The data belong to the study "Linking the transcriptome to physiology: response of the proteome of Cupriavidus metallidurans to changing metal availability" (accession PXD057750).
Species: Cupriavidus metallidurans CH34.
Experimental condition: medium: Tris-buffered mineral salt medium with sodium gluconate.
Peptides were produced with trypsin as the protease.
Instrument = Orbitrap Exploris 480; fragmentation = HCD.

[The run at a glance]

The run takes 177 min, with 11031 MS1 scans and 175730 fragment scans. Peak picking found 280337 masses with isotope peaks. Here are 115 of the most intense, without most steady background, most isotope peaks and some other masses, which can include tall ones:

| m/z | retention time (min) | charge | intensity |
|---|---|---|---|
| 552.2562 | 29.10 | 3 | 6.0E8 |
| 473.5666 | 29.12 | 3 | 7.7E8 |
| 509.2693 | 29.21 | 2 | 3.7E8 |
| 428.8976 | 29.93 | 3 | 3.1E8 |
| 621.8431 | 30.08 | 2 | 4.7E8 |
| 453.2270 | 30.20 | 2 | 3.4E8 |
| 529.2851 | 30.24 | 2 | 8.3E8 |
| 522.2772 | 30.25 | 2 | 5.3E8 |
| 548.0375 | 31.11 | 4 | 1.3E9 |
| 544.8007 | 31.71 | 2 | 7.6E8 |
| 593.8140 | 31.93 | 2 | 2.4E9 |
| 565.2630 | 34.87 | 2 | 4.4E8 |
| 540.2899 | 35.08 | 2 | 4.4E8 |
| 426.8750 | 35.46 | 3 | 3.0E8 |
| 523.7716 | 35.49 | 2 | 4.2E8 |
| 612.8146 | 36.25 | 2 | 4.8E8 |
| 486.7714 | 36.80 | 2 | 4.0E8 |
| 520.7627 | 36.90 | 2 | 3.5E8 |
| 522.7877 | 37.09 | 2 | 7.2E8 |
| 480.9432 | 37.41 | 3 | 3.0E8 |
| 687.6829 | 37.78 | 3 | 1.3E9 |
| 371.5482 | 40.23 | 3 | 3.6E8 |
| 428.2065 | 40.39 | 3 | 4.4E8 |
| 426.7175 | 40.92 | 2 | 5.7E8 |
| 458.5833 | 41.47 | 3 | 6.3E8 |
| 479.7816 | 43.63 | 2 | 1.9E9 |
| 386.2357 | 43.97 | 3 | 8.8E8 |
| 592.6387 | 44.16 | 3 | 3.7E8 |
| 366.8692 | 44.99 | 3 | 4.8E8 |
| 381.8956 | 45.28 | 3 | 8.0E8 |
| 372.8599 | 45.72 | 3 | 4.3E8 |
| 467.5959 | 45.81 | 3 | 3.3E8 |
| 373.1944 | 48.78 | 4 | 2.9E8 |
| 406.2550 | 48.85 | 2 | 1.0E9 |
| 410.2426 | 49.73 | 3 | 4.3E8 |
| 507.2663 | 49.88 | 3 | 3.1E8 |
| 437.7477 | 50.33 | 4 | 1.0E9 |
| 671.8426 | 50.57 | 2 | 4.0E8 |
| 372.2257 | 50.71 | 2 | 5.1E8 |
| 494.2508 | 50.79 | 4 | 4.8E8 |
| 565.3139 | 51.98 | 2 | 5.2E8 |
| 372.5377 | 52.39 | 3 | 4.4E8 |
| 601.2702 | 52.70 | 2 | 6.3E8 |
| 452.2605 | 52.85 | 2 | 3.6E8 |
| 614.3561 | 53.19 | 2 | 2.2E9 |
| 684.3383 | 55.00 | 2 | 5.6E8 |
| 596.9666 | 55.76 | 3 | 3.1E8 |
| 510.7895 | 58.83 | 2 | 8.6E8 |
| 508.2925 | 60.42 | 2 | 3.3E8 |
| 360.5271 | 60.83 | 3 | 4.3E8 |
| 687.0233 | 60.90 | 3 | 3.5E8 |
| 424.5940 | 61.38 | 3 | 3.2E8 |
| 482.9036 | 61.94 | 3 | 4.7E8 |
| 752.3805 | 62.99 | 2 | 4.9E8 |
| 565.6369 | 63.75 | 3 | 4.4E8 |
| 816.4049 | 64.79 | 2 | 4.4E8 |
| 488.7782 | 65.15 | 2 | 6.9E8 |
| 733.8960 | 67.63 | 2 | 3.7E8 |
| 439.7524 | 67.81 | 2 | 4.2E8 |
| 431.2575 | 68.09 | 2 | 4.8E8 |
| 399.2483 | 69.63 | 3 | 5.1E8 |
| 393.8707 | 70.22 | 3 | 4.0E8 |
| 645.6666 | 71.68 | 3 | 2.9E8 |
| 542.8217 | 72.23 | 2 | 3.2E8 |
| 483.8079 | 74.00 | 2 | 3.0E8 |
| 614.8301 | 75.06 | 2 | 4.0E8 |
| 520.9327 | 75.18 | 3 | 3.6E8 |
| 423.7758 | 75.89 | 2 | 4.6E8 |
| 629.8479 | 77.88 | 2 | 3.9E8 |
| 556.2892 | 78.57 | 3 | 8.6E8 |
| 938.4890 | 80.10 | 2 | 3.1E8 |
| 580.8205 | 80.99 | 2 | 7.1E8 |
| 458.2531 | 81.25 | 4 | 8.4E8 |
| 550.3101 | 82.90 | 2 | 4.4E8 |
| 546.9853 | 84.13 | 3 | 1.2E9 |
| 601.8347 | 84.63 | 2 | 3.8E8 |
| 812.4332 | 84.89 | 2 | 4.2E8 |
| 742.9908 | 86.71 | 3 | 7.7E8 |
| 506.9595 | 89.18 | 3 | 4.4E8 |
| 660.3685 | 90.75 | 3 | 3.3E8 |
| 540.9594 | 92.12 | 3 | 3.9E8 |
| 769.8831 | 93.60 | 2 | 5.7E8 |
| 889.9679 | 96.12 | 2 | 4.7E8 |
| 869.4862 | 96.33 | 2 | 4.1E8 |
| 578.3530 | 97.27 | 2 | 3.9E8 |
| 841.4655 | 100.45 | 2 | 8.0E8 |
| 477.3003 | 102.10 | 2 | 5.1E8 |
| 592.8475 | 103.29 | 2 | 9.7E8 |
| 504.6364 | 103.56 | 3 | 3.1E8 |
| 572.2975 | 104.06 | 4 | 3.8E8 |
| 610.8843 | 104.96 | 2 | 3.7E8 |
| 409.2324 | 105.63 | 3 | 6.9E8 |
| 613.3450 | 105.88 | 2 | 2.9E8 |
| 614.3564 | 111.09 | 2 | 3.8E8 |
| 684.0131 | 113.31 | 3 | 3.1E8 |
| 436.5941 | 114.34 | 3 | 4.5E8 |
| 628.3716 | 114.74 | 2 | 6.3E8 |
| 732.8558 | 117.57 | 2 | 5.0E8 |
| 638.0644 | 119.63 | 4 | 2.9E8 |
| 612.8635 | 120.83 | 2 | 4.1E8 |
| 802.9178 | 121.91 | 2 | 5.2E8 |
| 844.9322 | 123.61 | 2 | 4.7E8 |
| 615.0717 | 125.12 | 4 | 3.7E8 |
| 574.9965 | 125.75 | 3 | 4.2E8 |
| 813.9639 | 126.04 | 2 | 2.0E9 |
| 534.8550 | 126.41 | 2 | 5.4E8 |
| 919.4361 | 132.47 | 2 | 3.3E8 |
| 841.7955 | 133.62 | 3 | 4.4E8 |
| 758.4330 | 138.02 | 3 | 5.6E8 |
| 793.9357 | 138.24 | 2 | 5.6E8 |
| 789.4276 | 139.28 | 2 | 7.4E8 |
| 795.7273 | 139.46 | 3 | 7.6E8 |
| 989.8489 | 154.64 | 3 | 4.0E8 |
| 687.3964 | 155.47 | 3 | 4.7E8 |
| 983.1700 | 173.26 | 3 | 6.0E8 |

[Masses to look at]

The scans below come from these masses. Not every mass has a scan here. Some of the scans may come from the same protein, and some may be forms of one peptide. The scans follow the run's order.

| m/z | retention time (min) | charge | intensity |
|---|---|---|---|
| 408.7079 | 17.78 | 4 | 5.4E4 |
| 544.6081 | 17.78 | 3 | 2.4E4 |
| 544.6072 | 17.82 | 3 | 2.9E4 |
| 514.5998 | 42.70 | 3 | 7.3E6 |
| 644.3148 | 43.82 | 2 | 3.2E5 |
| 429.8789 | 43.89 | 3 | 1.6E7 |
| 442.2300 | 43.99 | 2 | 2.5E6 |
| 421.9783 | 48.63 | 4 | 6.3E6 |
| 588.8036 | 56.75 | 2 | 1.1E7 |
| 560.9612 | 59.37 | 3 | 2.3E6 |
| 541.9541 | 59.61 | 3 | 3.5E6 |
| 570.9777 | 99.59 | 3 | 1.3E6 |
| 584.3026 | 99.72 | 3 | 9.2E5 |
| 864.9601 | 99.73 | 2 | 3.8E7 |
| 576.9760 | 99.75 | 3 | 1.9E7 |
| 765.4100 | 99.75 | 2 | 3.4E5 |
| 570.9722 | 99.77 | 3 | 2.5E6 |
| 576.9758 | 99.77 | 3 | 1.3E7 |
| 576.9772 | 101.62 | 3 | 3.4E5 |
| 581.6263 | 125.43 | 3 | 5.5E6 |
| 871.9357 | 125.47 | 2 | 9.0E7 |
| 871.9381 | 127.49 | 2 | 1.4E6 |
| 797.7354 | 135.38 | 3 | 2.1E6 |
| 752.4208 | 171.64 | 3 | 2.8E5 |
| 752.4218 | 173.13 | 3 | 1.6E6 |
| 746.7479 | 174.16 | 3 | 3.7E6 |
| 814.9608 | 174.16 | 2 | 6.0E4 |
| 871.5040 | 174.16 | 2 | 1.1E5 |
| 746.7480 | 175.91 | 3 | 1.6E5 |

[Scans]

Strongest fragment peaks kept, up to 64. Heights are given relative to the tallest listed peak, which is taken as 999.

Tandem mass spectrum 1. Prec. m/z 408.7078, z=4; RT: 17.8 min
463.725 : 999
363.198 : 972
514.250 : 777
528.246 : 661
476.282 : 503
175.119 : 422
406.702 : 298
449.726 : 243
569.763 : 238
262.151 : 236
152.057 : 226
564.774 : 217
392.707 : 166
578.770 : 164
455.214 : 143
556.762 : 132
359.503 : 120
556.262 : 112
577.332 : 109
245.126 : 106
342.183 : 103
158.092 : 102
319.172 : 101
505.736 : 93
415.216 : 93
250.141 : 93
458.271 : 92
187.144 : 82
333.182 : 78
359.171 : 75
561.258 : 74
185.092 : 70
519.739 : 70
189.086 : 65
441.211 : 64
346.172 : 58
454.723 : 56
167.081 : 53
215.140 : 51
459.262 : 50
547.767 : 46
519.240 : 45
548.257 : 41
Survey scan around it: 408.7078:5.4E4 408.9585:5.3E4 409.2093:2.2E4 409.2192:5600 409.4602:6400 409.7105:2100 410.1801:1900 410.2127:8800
Proposed sequence: REGRPSENETLTSR
Probability correct: 0.99
From: Polyribonucleotide nucleotidyltransferase (pnp, Q1LPW7)
Ion assignments:
175.119,y1
262.151,y2
363.198,y3
476.282,y4
577.332,y5
250.141,b4(2+)
342.183,b6(2+)
406.702,b7(2+)
463.725,b8(2+)
528.246,b9(2+)
578.770,b10(2+)
158.092,y1-NH3
245.126,y2-NH3
346.172,y3-NH3
458.271,y4-H2O
454.723,b8-H2O(2+)
455.214,b8-NH3(2+)
519.240,b9-H2O(2+)
519.739,b9-NH3(2+)
569.763,b10-H2O(2+)
167.081,int PS-H2O
185.092,int PS
187.144,int TL-CO
189.086,int TS
215.140,int TL

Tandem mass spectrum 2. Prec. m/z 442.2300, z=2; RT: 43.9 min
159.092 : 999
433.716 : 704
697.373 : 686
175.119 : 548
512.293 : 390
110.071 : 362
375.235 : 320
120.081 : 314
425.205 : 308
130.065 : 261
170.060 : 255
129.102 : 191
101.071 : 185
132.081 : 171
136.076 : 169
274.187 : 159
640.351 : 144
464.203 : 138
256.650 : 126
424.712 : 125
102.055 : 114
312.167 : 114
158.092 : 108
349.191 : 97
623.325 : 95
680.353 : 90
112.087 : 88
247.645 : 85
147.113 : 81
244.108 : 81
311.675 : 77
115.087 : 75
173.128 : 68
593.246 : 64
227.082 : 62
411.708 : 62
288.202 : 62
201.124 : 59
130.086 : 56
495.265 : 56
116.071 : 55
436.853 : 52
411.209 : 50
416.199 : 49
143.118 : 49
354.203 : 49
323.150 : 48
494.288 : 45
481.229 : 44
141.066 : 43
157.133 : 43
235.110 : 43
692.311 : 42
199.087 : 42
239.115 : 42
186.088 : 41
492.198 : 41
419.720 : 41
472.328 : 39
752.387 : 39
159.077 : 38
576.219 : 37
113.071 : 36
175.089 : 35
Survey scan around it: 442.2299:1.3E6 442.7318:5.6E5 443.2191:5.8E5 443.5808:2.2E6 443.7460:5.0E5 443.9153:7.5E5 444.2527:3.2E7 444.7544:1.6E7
Proposed sequence: WGQHTVR
Probability correct: 0.99
From: Polyribonucleotide nucleotidyltransferase (pnp, Q1LPW7)
Ion assignments:
175.119,y1
274.187,y2
375.235,y3
512.293,y4
256.650,y4(2+)
640.351,y5
697.373,y6
349.191,y6(2+)
244.108,b2
158.092,y1-NH3
495.265,y4-NH3
247.645,y4-H2O(2+)
623.325,y5-NH3
311.675,y5-H2O(2+)
312.167,y5-NH3(2+)
680.353,y6-NH3
492.198,b4-NH3
593.246,b5-NH3
692.311,b6-NH3
433.716,prec-NH3(2+)
173.128,int TV-CO
186.088,int GQ
201.124,int TV
239.115,int HT
101.071,Q immonium
110.071,H immonium
112.087,R-NH3 immonium
159.092,W immonium

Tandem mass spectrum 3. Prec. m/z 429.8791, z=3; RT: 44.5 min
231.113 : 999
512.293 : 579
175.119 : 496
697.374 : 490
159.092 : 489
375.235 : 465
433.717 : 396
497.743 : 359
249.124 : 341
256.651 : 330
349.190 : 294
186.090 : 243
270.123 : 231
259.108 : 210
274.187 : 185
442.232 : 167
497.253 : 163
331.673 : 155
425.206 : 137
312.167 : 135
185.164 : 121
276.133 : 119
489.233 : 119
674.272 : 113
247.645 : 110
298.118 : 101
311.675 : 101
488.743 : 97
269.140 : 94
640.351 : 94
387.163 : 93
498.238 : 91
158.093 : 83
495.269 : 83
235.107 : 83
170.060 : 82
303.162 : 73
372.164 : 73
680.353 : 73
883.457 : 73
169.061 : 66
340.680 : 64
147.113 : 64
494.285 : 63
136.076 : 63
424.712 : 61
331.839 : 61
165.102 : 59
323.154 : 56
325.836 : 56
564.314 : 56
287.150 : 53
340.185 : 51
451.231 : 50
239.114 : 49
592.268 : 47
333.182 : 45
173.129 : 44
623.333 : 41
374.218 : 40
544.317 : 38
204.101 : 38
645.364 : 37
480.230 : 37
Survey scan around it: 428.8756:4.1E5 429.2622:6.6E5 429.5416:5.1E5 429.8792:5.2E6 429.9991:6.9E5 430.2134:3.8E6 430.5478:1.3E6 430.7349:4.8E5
Against scan 2, the neutral mass is about 404.17 Da heavier. Shared peaks include scan 2's y1, y2, y3, y4, y4(2+), y5, y6 and y6(2+).
Proposed sequence: EFQWGQHTVR
Probability correct: 0.99
From: Polyribonucleotide nucleotidyltransferase (pnp, Q1LPW7)
Ion assignments:
175.119,y1
274.187,y2
375.235,y3
512.293,y4
256.651,y4(2+)
640.351,y5
697.374,y6
349.190,y6(2+)
883.457,y7
442.232,y7(2+)
158.093,y1-NH3
494.285,y4-H2O
495.269,y4-NH3
247.645,y4-H2O(2+)
311.675,y5-H2O(2+)
312.167,y5-NH3(2+)
680.353,y6-NH3
340.185,y6-H2O(2+)
340.680,y6-NH3(2+)
433.717,y7-NH3(2+)
497.253,y8-H2O(2+)
497.743,y8-NH3(2+)
259.108,b2-H2O
387.163,b3-H2O
249.124,a2
239.114,int HT
276.133,int FQ
372.164,int QWG
159.092,W immonium

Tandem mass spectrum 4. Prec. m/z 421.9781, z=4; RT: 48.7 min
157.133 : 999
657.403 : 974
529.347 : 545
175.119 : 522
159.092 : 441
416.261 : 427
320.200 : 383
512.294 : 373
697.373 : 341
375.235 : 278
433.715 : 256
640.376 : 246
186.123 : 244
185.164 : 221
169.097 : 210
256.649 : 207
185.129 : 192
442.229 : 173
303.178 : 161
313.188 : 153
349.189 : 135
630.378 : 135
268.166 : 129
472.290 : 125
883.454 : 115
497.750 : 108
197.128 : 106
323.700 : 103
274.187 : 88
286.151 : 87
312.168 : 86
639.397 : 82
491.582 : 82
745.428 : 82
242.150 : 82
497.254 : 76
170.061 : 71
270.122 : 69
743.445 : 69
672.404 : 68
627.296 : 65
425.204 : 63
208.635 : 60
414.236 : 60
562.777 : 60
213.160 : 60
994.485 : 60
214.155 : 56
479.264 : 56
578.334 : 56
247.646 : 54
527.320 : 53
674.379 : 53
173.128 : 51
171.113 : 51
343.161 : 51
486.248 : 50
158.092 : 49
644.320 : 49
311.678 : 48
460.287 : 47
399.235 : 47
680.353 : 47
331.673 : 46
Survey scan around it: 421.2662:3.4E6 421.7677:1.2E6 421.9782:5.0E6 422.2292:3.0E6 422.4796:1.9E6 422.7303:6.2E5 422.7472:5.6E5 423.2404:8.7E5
Relative to scan 3, the neutral mass is about 397.27 Da heavier. The peaks in common include that scan's y2, y3, y4, y4(2+), y6, y6(2+), y7 and y7(2+).
Proposed sequence: IVK[+57.0215]EFQWGQHTVR
Probability correct: 0.60
Runners-up: [+57.0215]-IVKEFQWGQHTVR [0.15]
From: Polyribonucleotide nucleotidyltransferase (pnp, Q1LPW7), if the peptide is right
Ion assignments for the first candidate:
175.119,y1
274.187,y2
375.235,y3
512.294,y4
256.649,y4(2+)
697.373,y6
349.189,y6(2+)
883.454,y7
442.229,y7(2+)
644.320,y10(2+)
491.582,y11(3+)
213.160,b2
527.320,b4
674.379,b5
158.092,y1-NH3
247.646,y4-H2O(2+)
311.678,y5-H2O(2+)
312.168,y5-NH3(2+)
680.353,y6-NH3
433.715,y7-NH3(2+)
994.485,y8-NH3
497.254,y8-H2O(2+)
497.750,y8-NH3(2+)
486.248,b7-NH3(2+)
185.164,a2
414.236,int VK[+57.0215]E
159.092,W immonium

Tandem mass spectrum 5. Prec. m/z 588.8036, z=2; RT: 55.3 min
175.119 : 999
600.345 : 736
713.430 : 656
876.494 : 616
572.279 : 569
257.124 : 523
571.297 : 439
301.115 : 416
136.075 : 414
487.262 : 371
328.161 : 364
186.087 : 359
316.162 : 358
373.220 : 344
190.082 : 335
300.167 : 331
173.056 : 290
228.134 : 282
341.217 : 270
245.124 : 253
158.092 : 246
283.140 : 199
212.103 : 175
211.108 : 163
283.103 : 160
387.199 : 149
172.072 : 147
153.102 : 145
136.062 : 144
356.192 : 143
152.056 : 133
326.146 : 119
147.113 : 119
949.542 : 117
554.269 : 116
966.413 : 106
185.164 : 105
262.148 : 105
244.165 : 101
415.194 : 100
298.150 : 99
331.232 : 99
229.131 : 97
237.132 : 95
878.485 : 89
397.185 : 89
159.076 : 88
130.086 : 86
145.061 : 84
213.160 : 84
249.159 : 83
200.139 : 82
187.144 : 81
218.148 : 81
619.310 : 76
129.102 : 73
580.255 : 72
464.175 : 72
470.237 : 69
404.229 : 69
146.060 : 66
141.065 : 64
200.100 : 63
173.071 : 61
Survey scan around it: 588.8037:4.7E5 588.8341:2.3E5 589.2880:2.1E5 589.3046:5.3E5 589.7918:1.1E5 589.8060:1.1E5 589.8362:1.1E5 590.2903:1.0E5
Proposed sequence: DGQYLLNPTR
Probability correct: 0.99
From: Polyribonucleotide nucleotidyltransferase (pnp, Q1LPW7)
Ion assignments:
175.119,y1
373.220,y3
487.262,y4
600.345,y5
713.430,y6
876.494,y7
173.056,b2
301.115,b3
464.175,b4
158.092,y1-NH3
356.192,y3-NH3
470.237,y4-NH3
283.103,b3-H2O
145.061,a2
186.087,int GQ
200.139,int LN-CO
212.103,int NP
228.134,int LN
341.217,int LLN
136.075,Y immonium

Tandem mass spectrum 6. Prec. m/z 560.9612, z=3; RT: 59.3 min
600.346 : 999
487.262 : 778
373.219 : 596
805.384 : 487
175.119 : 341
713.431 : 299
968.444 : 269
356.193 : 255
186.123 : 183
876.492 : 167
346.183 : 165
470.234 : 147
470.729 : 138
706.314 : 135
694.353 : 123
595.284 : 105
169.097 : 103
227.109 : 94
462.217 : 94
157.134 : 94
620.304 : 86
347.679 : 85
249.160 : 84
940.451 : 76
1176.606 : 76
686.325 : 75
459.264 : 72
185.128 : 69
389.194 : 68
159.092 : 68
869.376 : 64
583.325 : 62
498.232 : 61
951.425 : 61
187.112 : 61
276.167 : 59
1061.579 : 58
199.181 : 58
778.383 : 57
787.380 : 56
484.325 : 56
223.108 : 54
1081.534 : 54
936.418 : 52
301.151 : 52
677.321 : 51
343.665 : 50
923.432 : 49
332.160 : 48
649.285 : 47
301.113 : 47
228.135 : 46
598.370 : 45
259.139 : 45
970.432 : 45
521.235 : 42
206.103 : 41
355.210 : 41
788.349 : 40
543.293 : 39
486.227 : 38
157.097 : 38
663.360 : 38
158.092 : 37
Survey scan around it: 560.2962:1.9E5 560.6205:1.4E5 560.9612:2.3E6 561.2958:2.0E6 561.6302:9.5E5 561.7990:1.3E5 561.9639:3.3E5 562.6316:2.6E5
Proposed sequence: VGYK[+57.0215]DGQYLLNPTR
Probability correct: 0.45
Runners-up: [+57.0215]-VGYKDGQYLLNPTR [0.25]
From: Polyribonucleotide nucleotidyltransferase (pnp, Q1LPW7), if the peptide is right
Ion assignments for the first candidate:
175.119,y1
276.167,y2
373.219,y3
187.112,y3(2+)
487.262,y4
600.346,y5
713.431,y6
876.492,y7
1061.579,y9
1176.606,y10
157.097,b2
620.304,b5
677.321,b6
805.384,b7
968.444,b8
1081.534,b9
158.092,y1-NH3
259.139,y2-NH3
355.210,y3-H2O
356.193,y3-NH3
470.234,y4-NH3
583.325,y5-NH3
787.380,b7-H2O
788.349,b7-NH3
951.425,b8-NH3
694.353,b12-H2O(2+)
940.451,a8
228.135,int LN
301.113,int DGQ
301.151,int K[+57.0215]D
486.227,int K[+57.0215]DGQ
521.235,int GYK[+57.0215]D

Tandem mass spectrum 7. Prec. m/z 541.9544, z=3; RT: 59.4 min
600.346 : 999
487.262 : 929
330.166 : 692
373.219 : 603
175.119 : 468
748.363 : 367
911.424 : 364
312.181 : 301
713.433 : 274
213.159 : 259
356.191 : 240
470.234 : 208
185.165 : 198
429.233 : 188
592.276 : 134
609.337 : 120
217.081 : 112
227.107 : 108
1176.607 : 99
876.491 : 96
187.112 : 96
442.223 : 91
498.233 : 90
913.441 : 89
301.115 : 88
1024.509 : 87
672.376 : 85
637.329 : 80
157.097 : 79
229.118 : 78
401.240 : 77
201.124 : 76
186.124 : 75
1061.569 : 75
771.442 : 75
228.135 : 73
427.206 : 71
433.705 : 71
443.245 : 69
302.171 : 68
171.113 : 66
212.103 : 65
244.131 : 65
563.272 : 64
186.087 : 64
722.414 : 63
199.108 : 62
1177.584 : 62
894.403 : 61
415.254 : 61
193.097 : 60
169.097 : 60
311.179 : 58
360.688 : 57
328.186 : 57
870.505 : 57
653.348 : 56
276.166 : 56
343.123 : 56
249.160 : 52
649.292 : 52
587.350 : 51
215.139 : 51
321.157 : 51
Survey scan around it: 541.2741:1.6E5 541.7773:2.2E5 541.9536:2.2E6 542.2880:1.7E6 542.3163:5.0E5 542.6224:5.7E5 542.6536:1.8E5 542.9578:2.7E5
Compared with scan 5, this peptide measures about 447.25 Da heavier. The peaks in common include scan 5's y1, y3, y4, y5, y6 and y7. Moved by the same mass: that scan's b3 to 748.363 (b7 here), b4 to 911.424 (b8 here).
Proposed sequence: VGYKDGQYLLNPTR
Probability correct: 0.99
From: Polyribonucleotide nucleotidyltransferase (pnp, Q1LPW7)
Ion assignments:
175.119,y1
276.166,y2
373.219,y3
187.112,y3(2+)
487.262,y4
244.131,y4(2+)
600.346,y5
713.433,y6
876.491,y7
1061.569,y9
1176.607,y10
157.097,b2
748.363,b7
911.424,b8
1024.509,b9
356.191,y3-NH3
470.234,y4-NH3
894.403,b8-NH3
171.113,int PT-CO
186.087,int GQ
199.108,int PT
212.103,int NP
228.135,int LN
301.115,int DGQ

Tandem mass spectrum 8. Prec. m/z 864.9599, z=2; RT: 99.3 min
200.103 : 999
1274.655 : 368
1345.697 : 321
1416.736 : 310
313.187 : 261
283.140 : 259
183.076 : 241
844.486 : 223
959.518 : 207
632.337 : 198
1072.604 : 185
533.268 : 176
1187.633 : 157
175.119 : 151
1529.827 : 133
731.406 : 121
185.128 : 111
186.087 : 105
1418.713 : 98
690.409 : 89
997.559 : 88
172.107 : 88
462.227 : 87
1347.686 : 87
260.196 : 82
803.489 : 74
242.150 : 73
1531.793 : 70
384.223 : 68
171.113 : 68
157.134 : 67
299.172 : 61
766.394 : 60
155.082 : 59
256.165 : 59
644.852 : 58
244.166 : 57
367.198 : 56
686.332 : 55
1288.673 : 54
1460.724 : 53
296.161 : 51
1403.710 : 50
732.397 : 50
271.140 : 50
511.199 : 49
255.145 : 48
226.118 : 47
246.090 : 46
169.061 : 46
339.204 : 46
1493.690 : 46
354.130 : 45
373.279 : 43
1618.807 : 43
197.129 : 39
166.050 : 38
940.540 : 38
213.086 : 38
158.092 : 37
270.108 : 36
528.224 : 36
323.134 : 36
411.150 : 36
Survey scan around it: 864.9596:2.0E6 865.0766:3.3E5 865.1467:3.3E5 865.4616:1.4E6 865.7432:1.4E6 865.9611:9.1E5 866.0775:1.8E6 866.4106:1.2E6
Proposed sequence: AQIAASDLDLVVAGTER
Probability correct: 0.99
From: Polyribonucleotide nucleotidyltransferase (pnp, Q1LPW7)
Ion assignments:
175.119,y1
462.227,y4
533.268,y5
632.337,y6
731.406,y7
844.486,y8
959.518,y9
1072.604,y10
1187.633,y11
1274.655,y12
1345.697,y13
1416.736,y14
1529.827,y15
200.103,b2
313.187,b3
384.223,b4
158.092,y1-NH3
183.076,b2-NH3
296.161,b3-NH3
367.198,b4-NH3
172.107,a2
157.134,int IA-CO
171.113,int VA
185.128,int IA
242.150,int QI
256.165,int IAA

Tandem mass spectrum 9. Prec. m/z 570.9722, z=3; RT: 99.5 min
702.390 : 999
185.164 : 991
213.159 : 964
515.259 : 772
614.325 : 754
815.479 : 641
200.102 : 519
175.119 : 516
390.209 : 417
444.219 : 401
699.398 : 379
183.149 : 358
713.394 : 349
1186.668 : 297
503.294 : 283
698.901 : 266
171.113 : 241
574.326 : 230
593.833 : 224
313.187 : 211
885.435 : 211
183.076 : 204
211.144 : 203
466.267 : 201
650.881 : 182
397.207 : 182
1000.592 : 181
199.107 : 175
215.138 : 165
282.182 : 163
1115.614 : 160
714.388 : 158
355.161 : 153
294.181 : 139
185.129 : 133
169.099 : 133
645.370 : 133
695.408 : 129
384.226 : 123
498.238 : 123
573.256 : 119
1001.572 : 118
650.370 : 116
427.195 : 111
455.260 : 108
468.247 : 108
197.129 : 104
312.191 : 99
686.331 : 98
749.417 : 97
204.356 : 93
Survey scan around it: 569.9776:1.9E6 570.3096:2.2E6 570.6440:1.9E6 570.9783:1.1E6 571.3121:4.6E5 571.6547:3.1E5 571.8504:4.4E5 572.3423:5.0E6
Compared with scan 8, the neutral mass is about 18.01 Da lighter. The peaks in common include scan 8's b2, b3, b4 and y1. Shifted by that mass: that scan's y4 to 444.219, y5 to 515.259, y6 to 614.325, y7 to 713.394.
Proposed sequence: AQIAASDLDLVVAGT[-18.0106]ER
Probability correct: 0.65
Runners-up: AQIAASDLDLVVAGTE[-18.0106]R [0.25]
From: Polyribonucleotide nucleotidyltransferase (pnp, Q1LPW7)
Ion assignments for the first candidate:
175.119,y1
444.219,y4
515.259,y5
614.325,y6
713.394,y7
200.102,b2
313.187,b3
384.226,b4
455.260,b5
885.435,b9
427.195,y4-NH3
183.076,b2-NH3

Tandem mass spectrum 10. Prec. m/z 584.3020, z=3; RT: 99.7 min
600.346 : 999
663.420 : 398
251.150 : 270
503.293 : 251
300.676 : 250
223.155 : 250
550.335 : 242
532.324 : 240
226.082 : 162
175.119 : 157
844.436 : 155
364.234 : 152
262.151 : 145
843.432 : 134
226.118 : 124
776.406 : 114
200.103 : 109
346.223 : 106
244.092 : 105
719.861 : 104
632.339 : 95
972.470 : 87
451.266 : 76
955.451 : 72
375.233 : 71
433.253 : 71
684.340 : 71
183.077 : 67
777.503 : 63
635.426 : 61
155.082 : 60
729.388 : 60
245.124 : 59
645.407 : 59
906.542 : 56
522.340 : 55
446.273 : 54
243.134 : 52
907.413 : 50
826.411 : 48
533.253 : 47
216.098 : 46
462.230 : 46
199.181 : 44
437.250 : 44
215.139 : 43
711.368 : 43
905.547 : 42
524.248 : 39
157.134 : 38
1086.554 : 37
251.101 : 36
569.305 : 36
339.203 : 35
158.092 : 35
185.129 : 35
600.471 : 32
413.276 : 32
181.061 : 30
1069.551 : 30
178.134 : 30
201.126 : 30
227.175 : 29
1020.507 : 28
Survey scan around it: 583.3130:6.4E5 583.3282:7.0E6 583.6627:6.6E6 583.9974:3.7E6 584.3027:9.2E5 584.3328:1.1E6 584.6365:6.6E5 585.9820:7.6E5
Proposed sequence: AQIAASDLDLVVAGTER with a sodium ion in place of a proton (+21.982 Da) (unlocalised)
Probability correct: 0.40
From: Polyribonucleotide nucleotidyltransferase (pnp, Q1LPW7), if the peptide is right
Ion assignments:
175.119,y1
462.230,y4
632.339,y6
684.340,y13(2+)
719.861,y14(2+)
776.406,y15(2+)
200.103,b2
907.413,b9
1020.507,b10
158.092,y1-NH3
183.077,b2-NH3
437.250,b5-H2O

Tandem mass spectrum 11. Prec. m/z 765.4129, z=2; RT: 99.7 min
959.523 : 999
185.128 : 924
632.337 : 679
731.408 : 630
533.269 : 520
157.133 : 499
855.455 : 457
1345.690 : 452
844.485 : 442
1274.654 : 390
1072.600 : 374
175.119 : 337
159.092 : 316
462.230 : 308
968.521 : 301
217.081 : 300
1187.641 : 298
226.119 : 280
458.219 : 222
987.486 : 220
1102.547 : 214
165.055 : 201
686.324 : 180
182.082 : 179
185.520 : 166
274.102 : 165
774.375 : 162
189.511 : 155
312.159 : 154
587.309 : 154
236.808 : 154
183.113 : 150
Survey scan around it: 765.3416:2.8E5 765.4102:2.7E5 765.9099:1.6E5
Relative to scan 8, the neutral mass is about 199.09 Da lighter. The two peak together, so the shorter may have broken off the longer in the ion source. Shared peaks include scan 8's y6, y7, y8, y9, y10, y11, y12 and y13. Shifted by that mass: scan 8's b4 to 185.128 (b2 here).
Proposed sequence: IAASDLDLVVAGTER
Probability correct: 0.99
From: Polyribonucleotide nucleotidyltransferase (pnp, Q1LPW7)
Ion assignments:
175.119,y1
462.230,y4
533.269,y5
632.337,y6
731.408,y7
844.485,y8
959.523,y9
1072.600,y10
1187.641,y11
1274.654,y12
1345.690,y13
185.128,b2
458.219,b5
686.324,b7
157.133,a2
274.102,int ASD

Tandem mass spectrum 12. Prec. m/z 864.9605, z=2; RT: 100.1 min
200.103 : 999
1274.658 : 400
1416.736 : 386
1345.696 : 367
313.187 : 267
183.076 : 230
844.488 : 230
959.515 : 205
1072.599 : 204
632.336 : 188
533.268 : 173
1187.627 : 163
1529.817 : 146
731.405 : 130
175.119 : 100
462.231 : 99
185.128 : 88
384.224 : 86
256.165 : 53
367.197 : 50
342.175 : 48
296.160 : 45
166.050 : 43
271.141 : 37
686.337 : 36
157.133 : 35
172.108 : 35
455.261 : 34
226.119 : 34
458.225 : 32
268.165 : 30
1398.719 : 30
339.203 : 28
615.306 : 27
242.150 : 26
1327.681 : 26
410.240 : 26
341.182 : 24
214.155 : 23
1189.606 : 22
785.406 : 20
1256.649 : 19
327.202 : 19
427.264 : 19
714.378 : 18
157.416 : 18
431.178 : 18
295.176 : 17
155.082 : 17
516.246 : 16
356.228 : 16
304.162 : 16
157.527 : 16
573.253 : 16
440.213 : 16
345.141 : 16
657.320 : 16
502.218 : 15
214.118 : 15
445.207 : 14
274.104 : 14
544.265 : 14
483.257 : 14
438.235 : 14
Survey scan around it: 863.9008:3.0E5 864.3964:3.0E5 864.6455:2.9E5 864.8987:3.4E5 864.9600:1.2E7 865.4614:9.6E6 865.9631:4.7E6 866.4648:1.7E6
Same precursor as scan 8. Recurring here: scan 8's y8, y9, y10, y11, y12, y13, y14 and y15.
Proposed sequence: AQIAASDLDLVVAGTER
Probability correct: 0.99
From: Polyribonucleotide nucleotidyltransferase (pnp, Q1LPW7)
Ion assignments:
175.119,y1
304.162,y2
462.231,y4
533.268,y5
632.336,y6
731.405,y7
844.488,y8
959.515,y9
1072.599,y10
1187.627,y11
1274.658,y12
1345.696,y13
1416.736,y14
1529.817,y15
200.103,b2
313.187,b3
384.224,b4
455.261,b5
657.320,b7
445.207,y4-NH3
516.246,y5-NH3
615.306,y6-NH3
714.378,y7-NH3
1256.649,y12-H2O
1327.681,y13-H2O
1398.719,y14-H2O
183.076,b2-NH3
295.176,b3-H2O
296.160,b3-NH3
367.197,b4-NH3
438.235,b5-NH3
172.108,a2
356.228,a4
427.264,a5
157.133,int IA-CO
185.128,int IA
214.155,int QI-CO
242.150,int QI
256.165,int IAA
274.104,int ASD
327.202,int VVAG
345.141,int AASD
431.178,int SDLD

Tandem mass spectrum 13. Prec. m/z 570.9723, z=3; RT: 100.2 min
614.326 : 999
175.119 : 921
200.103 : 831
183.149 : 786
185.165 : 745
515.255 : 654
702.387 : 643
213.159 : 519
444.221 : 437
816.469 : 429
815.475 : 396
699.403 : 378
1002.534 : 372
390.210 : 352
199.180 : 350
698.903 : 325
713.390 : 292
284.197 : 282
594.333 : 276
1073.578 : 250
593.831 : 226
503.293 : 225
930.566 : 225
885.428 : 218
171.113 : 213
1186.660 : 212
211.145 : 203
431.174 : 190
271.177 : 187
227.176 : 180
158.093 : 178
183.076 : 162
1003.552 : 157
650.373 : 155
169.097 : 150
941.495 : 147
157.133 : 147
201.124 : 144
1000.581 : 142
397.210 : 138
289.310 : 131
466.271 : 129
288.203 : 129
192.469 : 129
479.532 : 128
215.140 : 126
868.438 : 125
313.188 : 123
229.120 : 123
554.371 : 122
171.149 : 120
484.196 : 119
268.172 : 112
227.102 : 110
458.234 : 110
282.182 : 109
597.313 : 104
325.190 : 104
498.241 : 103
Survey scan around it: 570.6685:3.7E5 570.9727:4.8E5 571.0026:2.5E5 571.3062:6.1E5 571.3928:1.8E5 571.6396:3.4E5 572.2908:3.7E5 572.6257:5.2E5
Against scan 8, this peptide measures about 18.01 Da lighter. The peaks in common include that scan's b2, b3 and y1. Shifted by that mass: that scan's y4 to 444.221, y5 to 515.255, y6 to 614.326, y7 to 713.390, y9 to 941.495.
Proposed sequence: AQIAASDLDLVVAGT[-18.0106]ER
Probability correct: 0.65
Runners-up: AQIAASDLDLVVAGTE[-18.0106]R [0.25]
From: Polyribonucleotide nucleotidyltransferase (pnp, Q1LPW7)
Ion assignments for the first candidate:
175.119,y1
444.221,y4
515.255,y5
614.326,y6
713.390,y7
941.495,y9
200.103,b2
313.188,b3
885.428,b9
158.093,y1-NH3
183.076,b2-NH3
431.174,int SDLD

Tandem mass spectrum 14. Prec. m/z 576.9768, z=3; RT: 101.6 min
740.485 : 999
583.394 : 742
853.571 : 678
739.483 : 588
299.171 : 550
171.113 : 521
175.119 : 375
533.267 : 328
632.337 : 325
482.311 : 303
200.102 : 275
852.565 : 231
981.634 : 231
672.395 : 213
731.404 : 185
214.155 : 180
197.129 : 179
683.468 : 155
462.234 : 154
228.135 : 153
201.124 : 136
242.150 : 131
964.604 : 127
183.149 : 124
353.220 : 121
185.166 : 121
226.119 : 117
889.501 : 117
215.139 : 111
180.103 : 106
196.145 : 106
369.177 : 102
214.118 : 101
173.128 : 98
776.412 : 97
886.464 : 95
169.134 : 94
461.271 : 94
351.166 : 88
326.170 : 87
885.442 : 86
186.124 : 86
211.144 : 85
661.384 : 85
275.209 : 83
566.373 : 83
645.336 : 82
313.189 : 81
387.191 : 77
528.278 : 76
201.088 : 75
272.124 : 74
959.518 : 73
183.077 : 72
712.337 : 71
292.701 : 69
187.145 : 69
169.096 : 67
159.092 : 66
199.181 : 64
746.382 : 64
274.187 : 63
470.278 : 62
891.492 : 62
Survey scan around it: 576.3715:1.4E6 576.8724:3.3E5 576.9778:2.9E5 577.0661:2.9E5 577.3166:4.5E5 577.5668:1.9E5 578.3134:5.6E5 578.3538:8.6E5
Same neutral mass as scan 12, in a different charge state, but 2 min later. Recurring here: scan 12's b2, b3, y1, y4, y5, y6, y7 and y9.
Proposed sequence: AQIAASDLDLVVAGTER
Probability correct: 0.99
From: Polyribonucleotide nucleotidyltransferase (pnp, Q1LPW7)
Ion assignments:
175.119,y1
462.234,y4
533.267,y5
632.337,y6
731.404,y7
959.518,y9
200.102,b2
313.189,b3
885.442,b9
183.077,b2-NH3
Likely also present: AVQLGVPLVVR, 2+, precursor 575.87. Ions: b2 171.113, y2 274.187, b3 299.171, y5 583.394, y7 739.483, y8 852.565

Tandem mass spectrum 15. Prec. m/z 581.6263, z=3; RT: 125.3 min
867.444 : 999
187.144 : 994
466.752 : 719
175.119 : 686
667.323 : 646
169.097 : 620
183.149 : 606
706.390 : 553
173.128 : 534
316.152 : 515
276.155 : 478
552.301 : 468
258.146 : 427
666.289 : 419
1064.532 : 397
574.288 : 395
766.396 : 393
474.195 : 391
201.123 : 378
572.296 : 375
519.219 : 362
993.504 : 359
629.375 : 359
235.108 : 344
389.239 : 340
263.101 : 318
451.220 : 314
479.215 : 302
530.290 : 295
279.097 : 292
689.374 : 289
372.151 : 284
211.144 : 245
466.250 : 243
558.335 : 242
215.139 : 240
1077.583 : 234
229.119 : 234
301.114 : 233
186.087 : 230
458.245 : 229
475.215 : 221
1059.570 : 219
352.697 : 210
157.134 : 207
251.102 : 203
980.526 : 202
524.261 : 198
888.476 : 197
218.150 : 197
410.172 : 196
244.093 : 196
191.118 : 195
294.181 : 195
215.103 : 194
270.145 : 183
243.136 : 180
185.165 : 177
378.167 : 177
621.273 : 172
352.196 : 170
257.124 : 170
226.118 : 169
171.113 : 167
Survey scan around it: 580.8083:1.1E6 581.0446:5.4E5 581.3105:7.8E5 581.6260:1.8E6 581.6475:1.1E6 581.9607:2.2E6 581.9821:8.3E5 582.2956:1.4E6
Proposed sequence: AGQDFFPLTVDYIEK
Probability correct: 0.99
From: Polyribonucleotide nucleotidyltransferase (pnp, Q1LPW7)
Ion assignments:
276.155,y2
389.239,y3
552.301,y4
667.323,y5
766.396,y6
867.444,y7
980.526,y8
1077.583,y9
257.124,b3
372.151,b4
519.219,b5
666.289,b6
258.146,y2-H2O
1059.570,y9-H2O
530.290,y9-H2O(2+)
301.114,int GQD
316.152,int TVD
378.167,int VDY
410.172,int DFF
479.215,int TVDY

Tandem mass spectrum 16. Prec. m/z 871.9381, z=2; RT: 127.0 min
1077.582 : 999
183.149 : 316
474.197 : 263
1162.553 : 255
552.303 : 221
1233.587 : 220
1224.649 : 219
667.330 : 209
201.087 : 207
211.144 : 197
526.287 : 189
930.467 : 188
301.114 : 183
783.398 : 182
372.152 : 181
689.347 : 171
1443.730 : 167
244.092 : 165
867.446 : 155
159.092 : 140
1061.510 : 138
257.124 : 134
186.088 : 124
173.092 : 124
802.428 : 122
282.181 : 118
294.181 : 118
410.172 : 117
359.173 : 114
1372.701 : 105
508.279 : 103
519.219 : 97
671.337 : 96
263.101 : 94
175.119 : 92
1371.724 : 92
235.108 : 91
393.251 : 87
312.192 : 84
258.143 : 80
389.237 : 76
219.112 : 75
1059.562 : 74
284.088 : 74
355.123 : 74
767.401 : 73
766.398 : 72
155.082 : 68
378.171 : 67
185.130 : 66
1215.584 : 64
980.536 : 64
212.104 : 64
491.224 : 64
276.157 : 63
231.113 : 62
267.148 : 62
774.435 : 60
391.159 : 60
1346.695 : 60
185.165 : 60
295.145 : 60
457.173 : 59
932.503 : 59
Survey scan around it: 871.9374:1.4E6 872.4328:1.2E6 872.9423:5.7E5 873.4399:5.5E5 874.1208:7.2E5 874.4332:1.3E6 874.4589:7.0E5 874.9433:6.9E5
The same neutral mass as scan 15, in a different charge state, but 2 min later. Shared peaks include that scan's y2, y3, y4, y5, y6, y7, y8 and y9.
Proposed sequence: AGQDFFPLTVDYIEK
Probability correct: 0.99
From: Polyribonucleotide nucleotidyltransferase (pnp, Q1LPW7)
Ion assignments:
276.157,y2
389.237,y3
552.303,y4
667.330,y5
766.398,y6
867.446,y7
980.536,y8
1077.582,y9
1224.649,y10
1371.724,y11
257.124,b3
372.152,b4
519.219,b5
258.143,y2-H2O
1059.562,y9-H2O
355.123,b4-NH3
491.224,a5
294.181,int PLT-H2O
301.114,int GQD
312.192,int PLT
391.159,int QDF
410.172,int DFF
526.287,int PLTVD
689.347,int PLTVDY

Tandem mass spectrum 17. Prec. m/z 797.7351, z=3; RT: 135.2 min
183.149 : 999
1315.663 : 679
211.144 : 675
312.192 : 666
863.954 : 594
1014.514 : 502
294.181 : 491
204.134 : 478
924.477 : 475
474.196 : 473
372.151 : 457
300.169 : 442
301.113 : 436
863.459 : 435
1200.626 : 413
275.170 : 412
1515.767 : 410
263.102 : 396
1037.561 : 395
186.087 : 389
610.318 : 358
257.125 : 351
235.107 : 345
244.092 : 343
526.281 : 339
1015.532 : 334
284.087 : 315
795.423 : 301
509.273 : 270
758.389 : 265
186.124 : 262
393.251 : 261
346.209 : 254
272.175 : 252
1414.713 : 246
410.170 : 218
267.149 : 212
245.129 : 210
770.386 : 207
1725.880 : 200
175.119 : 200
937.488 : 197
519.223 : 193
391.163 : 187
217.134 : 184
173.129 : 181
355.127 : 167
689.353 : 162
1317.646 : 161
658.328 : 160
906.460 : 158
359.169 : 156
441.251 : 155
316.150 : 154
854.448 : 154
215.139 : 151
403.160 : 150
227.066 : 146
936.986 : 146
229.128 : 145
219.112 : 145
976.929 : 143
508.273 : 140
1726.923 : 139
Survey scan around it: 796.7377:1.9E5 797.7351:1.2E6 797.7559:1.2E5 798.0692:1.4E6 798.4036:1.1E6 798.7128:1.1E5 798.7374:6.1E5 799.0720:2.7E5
Against scan 16, the neutral mass is about 648.32 Da heavier. Shared peaks include that scan's b3, b4 and b5. Moved by the same mass: scan 16's y2 to 924.477 (y8 here), y3 to 1037.561 (y9 here), y4 to 1200.626 (y10 here), y5 to 1315.663 (y11 here), y6 to 1414.713 (y12 here).
Proposed sequence: AGQDFFPLTVDYIEK[+57.0215]TYAAGK
Probability correct: 0.90
From: Polyribonucleotide nucleotidyltransferase (pnp, Q1LPW7)
Ion assignments:
204.134,y2
275.170,y3
346.209,y4
509.273,y5
610.318,y6
795.423,y7
924.477,y8
1037.561,y9
1200.626,y10
1315.663,y11
658.328,y11(2+)
1414.713,y12
1515.767,y13
758.389,y13(2+)
1725.880,y15
863.459,y15(2+)
936.986,y16(2+)
257.125,b3
372.151,b4
519.223,b5
186.124,y2-H2O
906.460,y8-H2O
854.448,y15-H2O(2+)
355.127,b4-NH3
229.128,a3
294.181,int PLT-H2O
301.113,int GQD
312.192,int PLT
316.150,int TVD
391.163,int QDF
410.170,int DFF
689.353,int PLTVDY
863.954,y15(2+) 13C
937.488,y16(2+) 13C

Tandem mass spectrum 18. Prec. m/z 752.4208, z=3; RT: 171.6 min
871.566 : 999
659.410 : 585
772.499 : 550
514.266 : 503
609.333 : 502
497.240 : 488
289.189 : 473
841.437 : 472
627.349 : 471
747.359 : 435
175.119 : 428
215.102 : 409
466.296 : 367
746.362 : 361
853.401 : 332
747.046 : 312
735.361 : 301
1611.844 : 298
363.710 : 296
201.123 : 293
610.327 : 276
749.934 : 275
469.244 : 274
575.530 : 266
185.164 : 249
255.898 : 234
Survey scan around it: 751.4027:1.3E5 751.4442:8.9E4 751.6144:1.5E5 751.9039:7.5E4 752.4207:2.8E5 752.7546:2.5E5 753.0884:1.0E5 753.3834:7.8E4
Proposed sequence: QASGAVIVDVEDTVVLATVVAAK
Probability correct: 0.90
From: Polyribonucleotide nucleotidyltransferase (pnp, Q1LPW7)
Ion assignments:
289.189,y3
659.410,y7
772.499,y8
871.566,y9
514.266,b6
627.349,b7
841.437,b9
201.123,y2-NH3
497.240,b6-NH3
609.333,b7-H2O
610.327,b7-NH3
215.102,int VD

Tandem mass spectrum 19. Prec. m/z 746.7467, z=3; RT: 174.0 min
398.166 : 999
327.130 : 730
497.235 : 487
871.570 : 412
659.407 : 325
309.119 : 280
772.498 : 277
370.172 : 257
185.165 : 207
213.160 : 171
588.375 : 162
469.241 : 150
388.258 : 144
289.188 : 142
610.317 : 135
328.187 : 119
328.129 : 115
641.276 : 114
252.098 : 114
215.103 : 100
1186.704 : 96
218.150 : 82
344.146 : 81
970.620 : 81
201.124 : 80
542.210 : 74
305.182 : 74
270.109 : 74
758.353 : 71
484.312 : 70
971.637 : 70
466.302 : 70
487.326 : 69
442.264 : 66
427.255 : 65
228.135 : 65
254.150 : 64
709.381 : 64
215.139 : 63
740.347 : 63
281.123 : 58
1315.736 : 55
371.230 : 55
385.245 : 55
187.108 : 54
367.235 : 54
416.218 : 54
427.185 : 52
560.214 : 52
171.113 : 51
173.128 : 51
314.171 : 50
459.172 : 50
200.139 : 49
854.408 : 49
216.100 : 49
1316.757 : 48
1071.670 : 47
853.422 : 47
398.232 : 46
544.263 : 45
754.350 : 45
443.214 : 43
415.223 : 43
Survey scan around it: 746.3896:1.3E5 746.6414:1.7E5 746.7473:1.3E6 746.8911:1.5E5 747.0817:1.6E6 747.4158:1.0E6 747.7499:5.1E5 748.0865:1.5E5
Against scan 18, this peptide measures about 17.02 Da lighter. Shared peaks include scan 18's y3, y7, y8 and y9. Shifted by that mass: that scan's b6 to 497.235, b7 to 610.317.
Proposed sequence: [-17.0265]-QASGAVIVDVEDTVVLATVVAAK
Probability correct: 0.99
From: Polyribonucleotide nucleotidyltransferase (pnp, Q1LPW7)
Ion assignments:
218.150,y2
289.188,y3
388.258,y4
487.326,y5
588.375,y6
659.407,y7
772.498,y8
871.570,y9
970.620,y10
1071.670,y11
1186.704,y12
1315.736,y13
270.109,b3
327.130,b4
398.166,b5
497.235,b6
610.317,b7
709.381,b8
200.139,y2-H2O
201.124,y2-NH3
371.230,y4-NH3
252.098,b3-H2O
309.119,b4-H2O
370.172,a5
469.241,a6
171.113,int AV
185.165,int VI-CO
187.108,int VD-CO
213.160,int VI
215.103,int VD
216.100,int ASG
228.135,int GAV
314.171,int VDV
328.187,int IVD
344.146,int DVE
385.245,int VLAT
427.255,int VIVD
443.214,int VDVE
459.172,int DVED

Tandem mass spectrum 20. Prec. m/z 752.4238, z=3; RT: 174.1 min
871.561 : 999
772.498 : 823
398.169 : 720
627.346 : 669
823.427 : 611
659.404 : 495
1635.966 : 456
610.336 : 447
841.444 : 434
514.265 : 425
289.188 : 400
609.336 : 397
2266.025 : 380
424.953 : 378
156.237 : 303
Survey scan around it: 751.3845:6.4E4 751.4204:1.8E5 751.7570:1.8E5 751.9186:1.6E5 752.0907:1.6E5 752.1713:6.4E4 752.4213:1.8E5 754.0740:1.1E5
The same precursor as scan 18, but 2 min later. Recurring here: scan 18's b6, b7, b9, y3, y7, y8 and y9.
Proposed sequence: QASGAVIVDVEDTVVLATVVAAK
Probability correct: 0.90
From: Polyribonucleotide nucleotidyltransferase (pnp, Q1LPW7)
Ion assignments:
289.188,y3
659.404,y7
772.498,y8
871.561,y9
514.265,b6
627.346,b7
841.444,b9
398.169,b5-NH3
609.336,b7-H2O
823.427,b9-H2O

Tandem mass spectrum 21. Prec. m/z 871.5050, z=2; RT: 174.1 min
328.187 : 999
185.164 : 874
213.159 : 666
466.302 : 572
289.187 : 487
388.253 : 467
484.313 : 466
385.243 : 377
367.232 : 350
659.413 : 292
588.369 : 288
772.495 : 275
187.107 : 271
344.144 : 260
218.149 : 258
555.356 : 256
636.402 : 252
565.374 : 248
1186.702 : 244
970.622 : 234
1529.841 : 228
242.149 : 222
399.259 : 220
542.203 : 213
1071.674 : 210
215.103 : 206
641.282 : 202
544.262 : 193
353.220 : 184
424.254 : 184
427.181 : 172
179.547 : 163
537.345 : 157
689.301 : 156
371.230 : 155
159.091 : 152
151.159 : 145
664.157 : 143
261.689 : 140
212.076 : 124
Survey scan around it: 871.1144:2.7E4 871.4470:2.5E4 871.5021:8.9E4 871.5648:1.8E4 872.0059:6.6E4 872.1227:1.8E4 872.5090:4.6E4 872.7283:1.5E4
Compared with scan 18, the neutral mass is about 513.25 Da lighter. Shared peaks include scan 18's y3, y7 and y8. Shifted by that mass: scan 18's b9 to 328.187 (b3 here).
Proposed sequence: IVDVEDTVVLATVVAAK
Probability correct: 0.99
From: Polyribonucleotide nucleotidyltransferase (pnp, Q1LPW7)
Ion assignments:
218.149,y2
289.187,y3
388.253,y4
588.369,y6
659.413,y7
772.495,y8
970.622,y10
1071.674,y11
1186.702,y12
1529.841,y15
213.159,b2
328.187,b3
371.230,y4-NH3
185.164,a2
187.107,int VD-CO
215.103,int VD
242.149,int VAA
344.144,int DVE
385.243,int VLAT

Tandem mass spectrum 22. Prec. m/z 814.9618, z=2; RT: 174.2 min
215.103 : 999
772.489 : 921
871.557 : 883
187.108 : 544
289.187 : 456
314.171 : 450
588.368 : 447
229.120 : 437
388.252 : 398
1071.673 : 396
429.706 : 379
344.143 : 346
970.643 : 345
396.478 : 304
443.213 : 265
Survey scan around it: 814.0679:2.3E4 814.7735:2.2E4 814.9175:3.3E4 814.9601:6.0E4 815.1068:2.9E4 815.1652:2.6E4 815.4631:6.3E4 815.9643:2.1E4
Against scan 21, the neutral mass is about 113.09 Da lighter. The two peak together, so the shorter may have broken off the longer in the ion source. The peaks in common include scan 21's y3, y4, y6, y8, y10 and y11. Shifted by that mass: scan 21's b3 to 215.103 (b2 here).
Proposed sequence: VDVEDTVVLATVVAAK
Probability correct: 0.99
From: Polyribonucleotide nucleotidyltransferase (pnp, Q1LPW7)
Ion assignments:
289.187,y3
388.252,y4
588.368,y6
772.489,y8
871.557,y9
970.643,y10
1071.673,y11
215.103,b2
314.171,b3
443.213,b4
187.108,a2
229.120,int VE
344.143,int DVE

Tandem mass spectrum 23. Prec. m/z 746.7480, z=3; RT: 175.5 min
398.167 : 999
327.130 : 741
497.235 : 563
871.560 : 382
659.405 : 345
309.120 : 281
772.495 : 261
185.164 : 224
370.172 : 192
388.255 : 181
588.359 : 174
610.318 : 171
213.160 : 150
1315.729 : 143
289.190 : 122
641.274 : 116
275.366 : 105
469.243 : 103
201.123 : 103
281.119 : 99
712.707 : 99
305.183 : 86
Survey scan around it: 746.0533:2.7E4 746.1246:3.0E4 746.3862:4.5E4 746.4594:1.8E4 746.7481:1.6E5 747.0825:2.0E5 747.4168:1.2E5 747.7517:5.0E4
Same precursor as scan 19, but 2 min later. Recurring here: that scan's b5, b6, b7, y3, y4, y7, y8 and y9.
Proposed sequence: [-17.0265]-QASGAVIVDVEDTVVLATVVAAK
Probability correct: 0.90
From: Polyribonucleotide nucleotidyltransferase (pnp, Q1LPW7)
Ion assignments:
289.190,y3
388.255,y4
659.405,y7
772.495,y8
871.560,y9
327.130,b4
398.167,b5
497.235,b6
610.318,b7
201.123,y2-NH3
309.120,b4-H2O
370.172,a5
469.243,a6
185.164,int VI-CO
213.160,int VI

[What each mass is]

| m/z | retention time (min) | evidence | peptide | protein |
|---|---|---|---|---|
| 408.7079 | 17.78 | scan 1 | REGRPSENETLTSR | pnp |
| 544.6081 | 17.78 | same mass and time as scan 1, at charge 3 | REGRPSENETLTSR | pnp |
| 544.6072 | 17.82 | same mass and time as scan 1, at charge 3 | REGRPSENETLTSR | pnp |
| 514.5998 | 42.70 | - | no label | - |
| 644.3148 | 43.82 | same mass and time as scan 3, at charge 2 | EFQWGQHTVR | pnp |
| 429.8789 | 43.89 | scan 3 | EFQWGQHTVR | pnp |
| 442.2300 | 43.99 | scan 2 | WGQHTVR | pnp |
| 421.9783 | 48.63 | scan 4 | IVK[+57.0215]EFQWGQHTVR (uncertain) | pnp, if the peptide is right |
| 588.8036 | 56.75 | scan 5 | DGQYLLNPTR | pnp |
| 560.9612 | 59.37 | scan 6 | VGYK[+57.0215]DGQYLLNPTR (only a guess) | pnp, if the peptide is right |
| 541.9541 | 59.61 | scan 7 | VGYKDGQYLLNPTR | pnp |
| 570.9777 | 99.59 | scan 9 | AQIAASDLDLVVAGT[-18.0106]ER (site uncertain) | pnp |
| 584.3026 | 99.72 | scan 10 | AQIAASDLDLVVAGTER with a sodium ion in place of a proton (+21.982 Da) (unlocalised) (only a guess) | pnp, if the peptide is right |
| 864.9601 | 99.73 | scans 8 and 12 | AQIAASDLDLVVAGTER | pnp |
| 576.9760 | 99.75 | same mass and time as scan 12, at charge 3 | AQIAASDLDLVVAGTER | pnp |
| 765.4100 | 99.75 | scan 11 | IAASDLDLVVAGTER | pnp |
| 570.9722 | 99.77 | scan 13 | AQIAASDLDLVVAGT[-18.0106]ER (site uncertain) | pnp |
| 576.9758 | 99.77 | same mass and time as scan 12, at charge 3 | AQIAASDLDLVVAGTER | pnp |
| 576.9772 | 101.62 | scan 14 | AQIAASDLDLVVAGTER | pnp |
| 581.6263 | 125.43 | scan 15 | AGQDFFPLTVDYIEK | pnp |
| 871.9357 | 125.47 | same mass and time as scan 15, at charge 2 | AGQDFFPLTVDYIEK | pnp |
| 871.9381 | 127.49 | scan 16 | AGQDFFPLTVDYIEK | pnp |
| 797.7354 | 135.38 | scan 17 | AGQDFFPLTVDYIEK[+57.0215]TYAAGK | pnp |
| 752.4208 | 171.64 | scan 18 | QASGAVIVDVEDTVVLATVVAAK | pnp |
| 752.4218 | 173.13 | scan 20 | QASGAVIVDVEDTVVLATVVAAK | pnp |
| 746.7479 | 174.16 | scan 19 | [-17.0265]-QASGAVIVDVEDTVVLATVVAAK | pnp |
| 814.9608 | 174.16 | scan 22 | VDVEDTVVLATVVAAK | pnp |
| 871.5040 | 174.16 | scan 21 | IVDVEDTVVLATVVAAK | pnp |
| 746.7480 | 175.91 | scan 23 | [-17.0265]-QASGAVIVDVEDTVVLATVVAAK | pnp |

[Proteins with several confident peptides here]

- Scans 1, 2, 3, 5, 7, 8, 9, 11, 12, 13, 14, 15, 16, 17, 18, 19, 20, 21, 22 and 23: 12 peptides of Polyribonucleotide nucleotidyltransferase (pnp, Q1LPW7). These scans cover residues 10-19, 28-50, 54-74, 82-95 and 156-186 of its 725 residues. Scans 4, 6 and 10 may belong here too.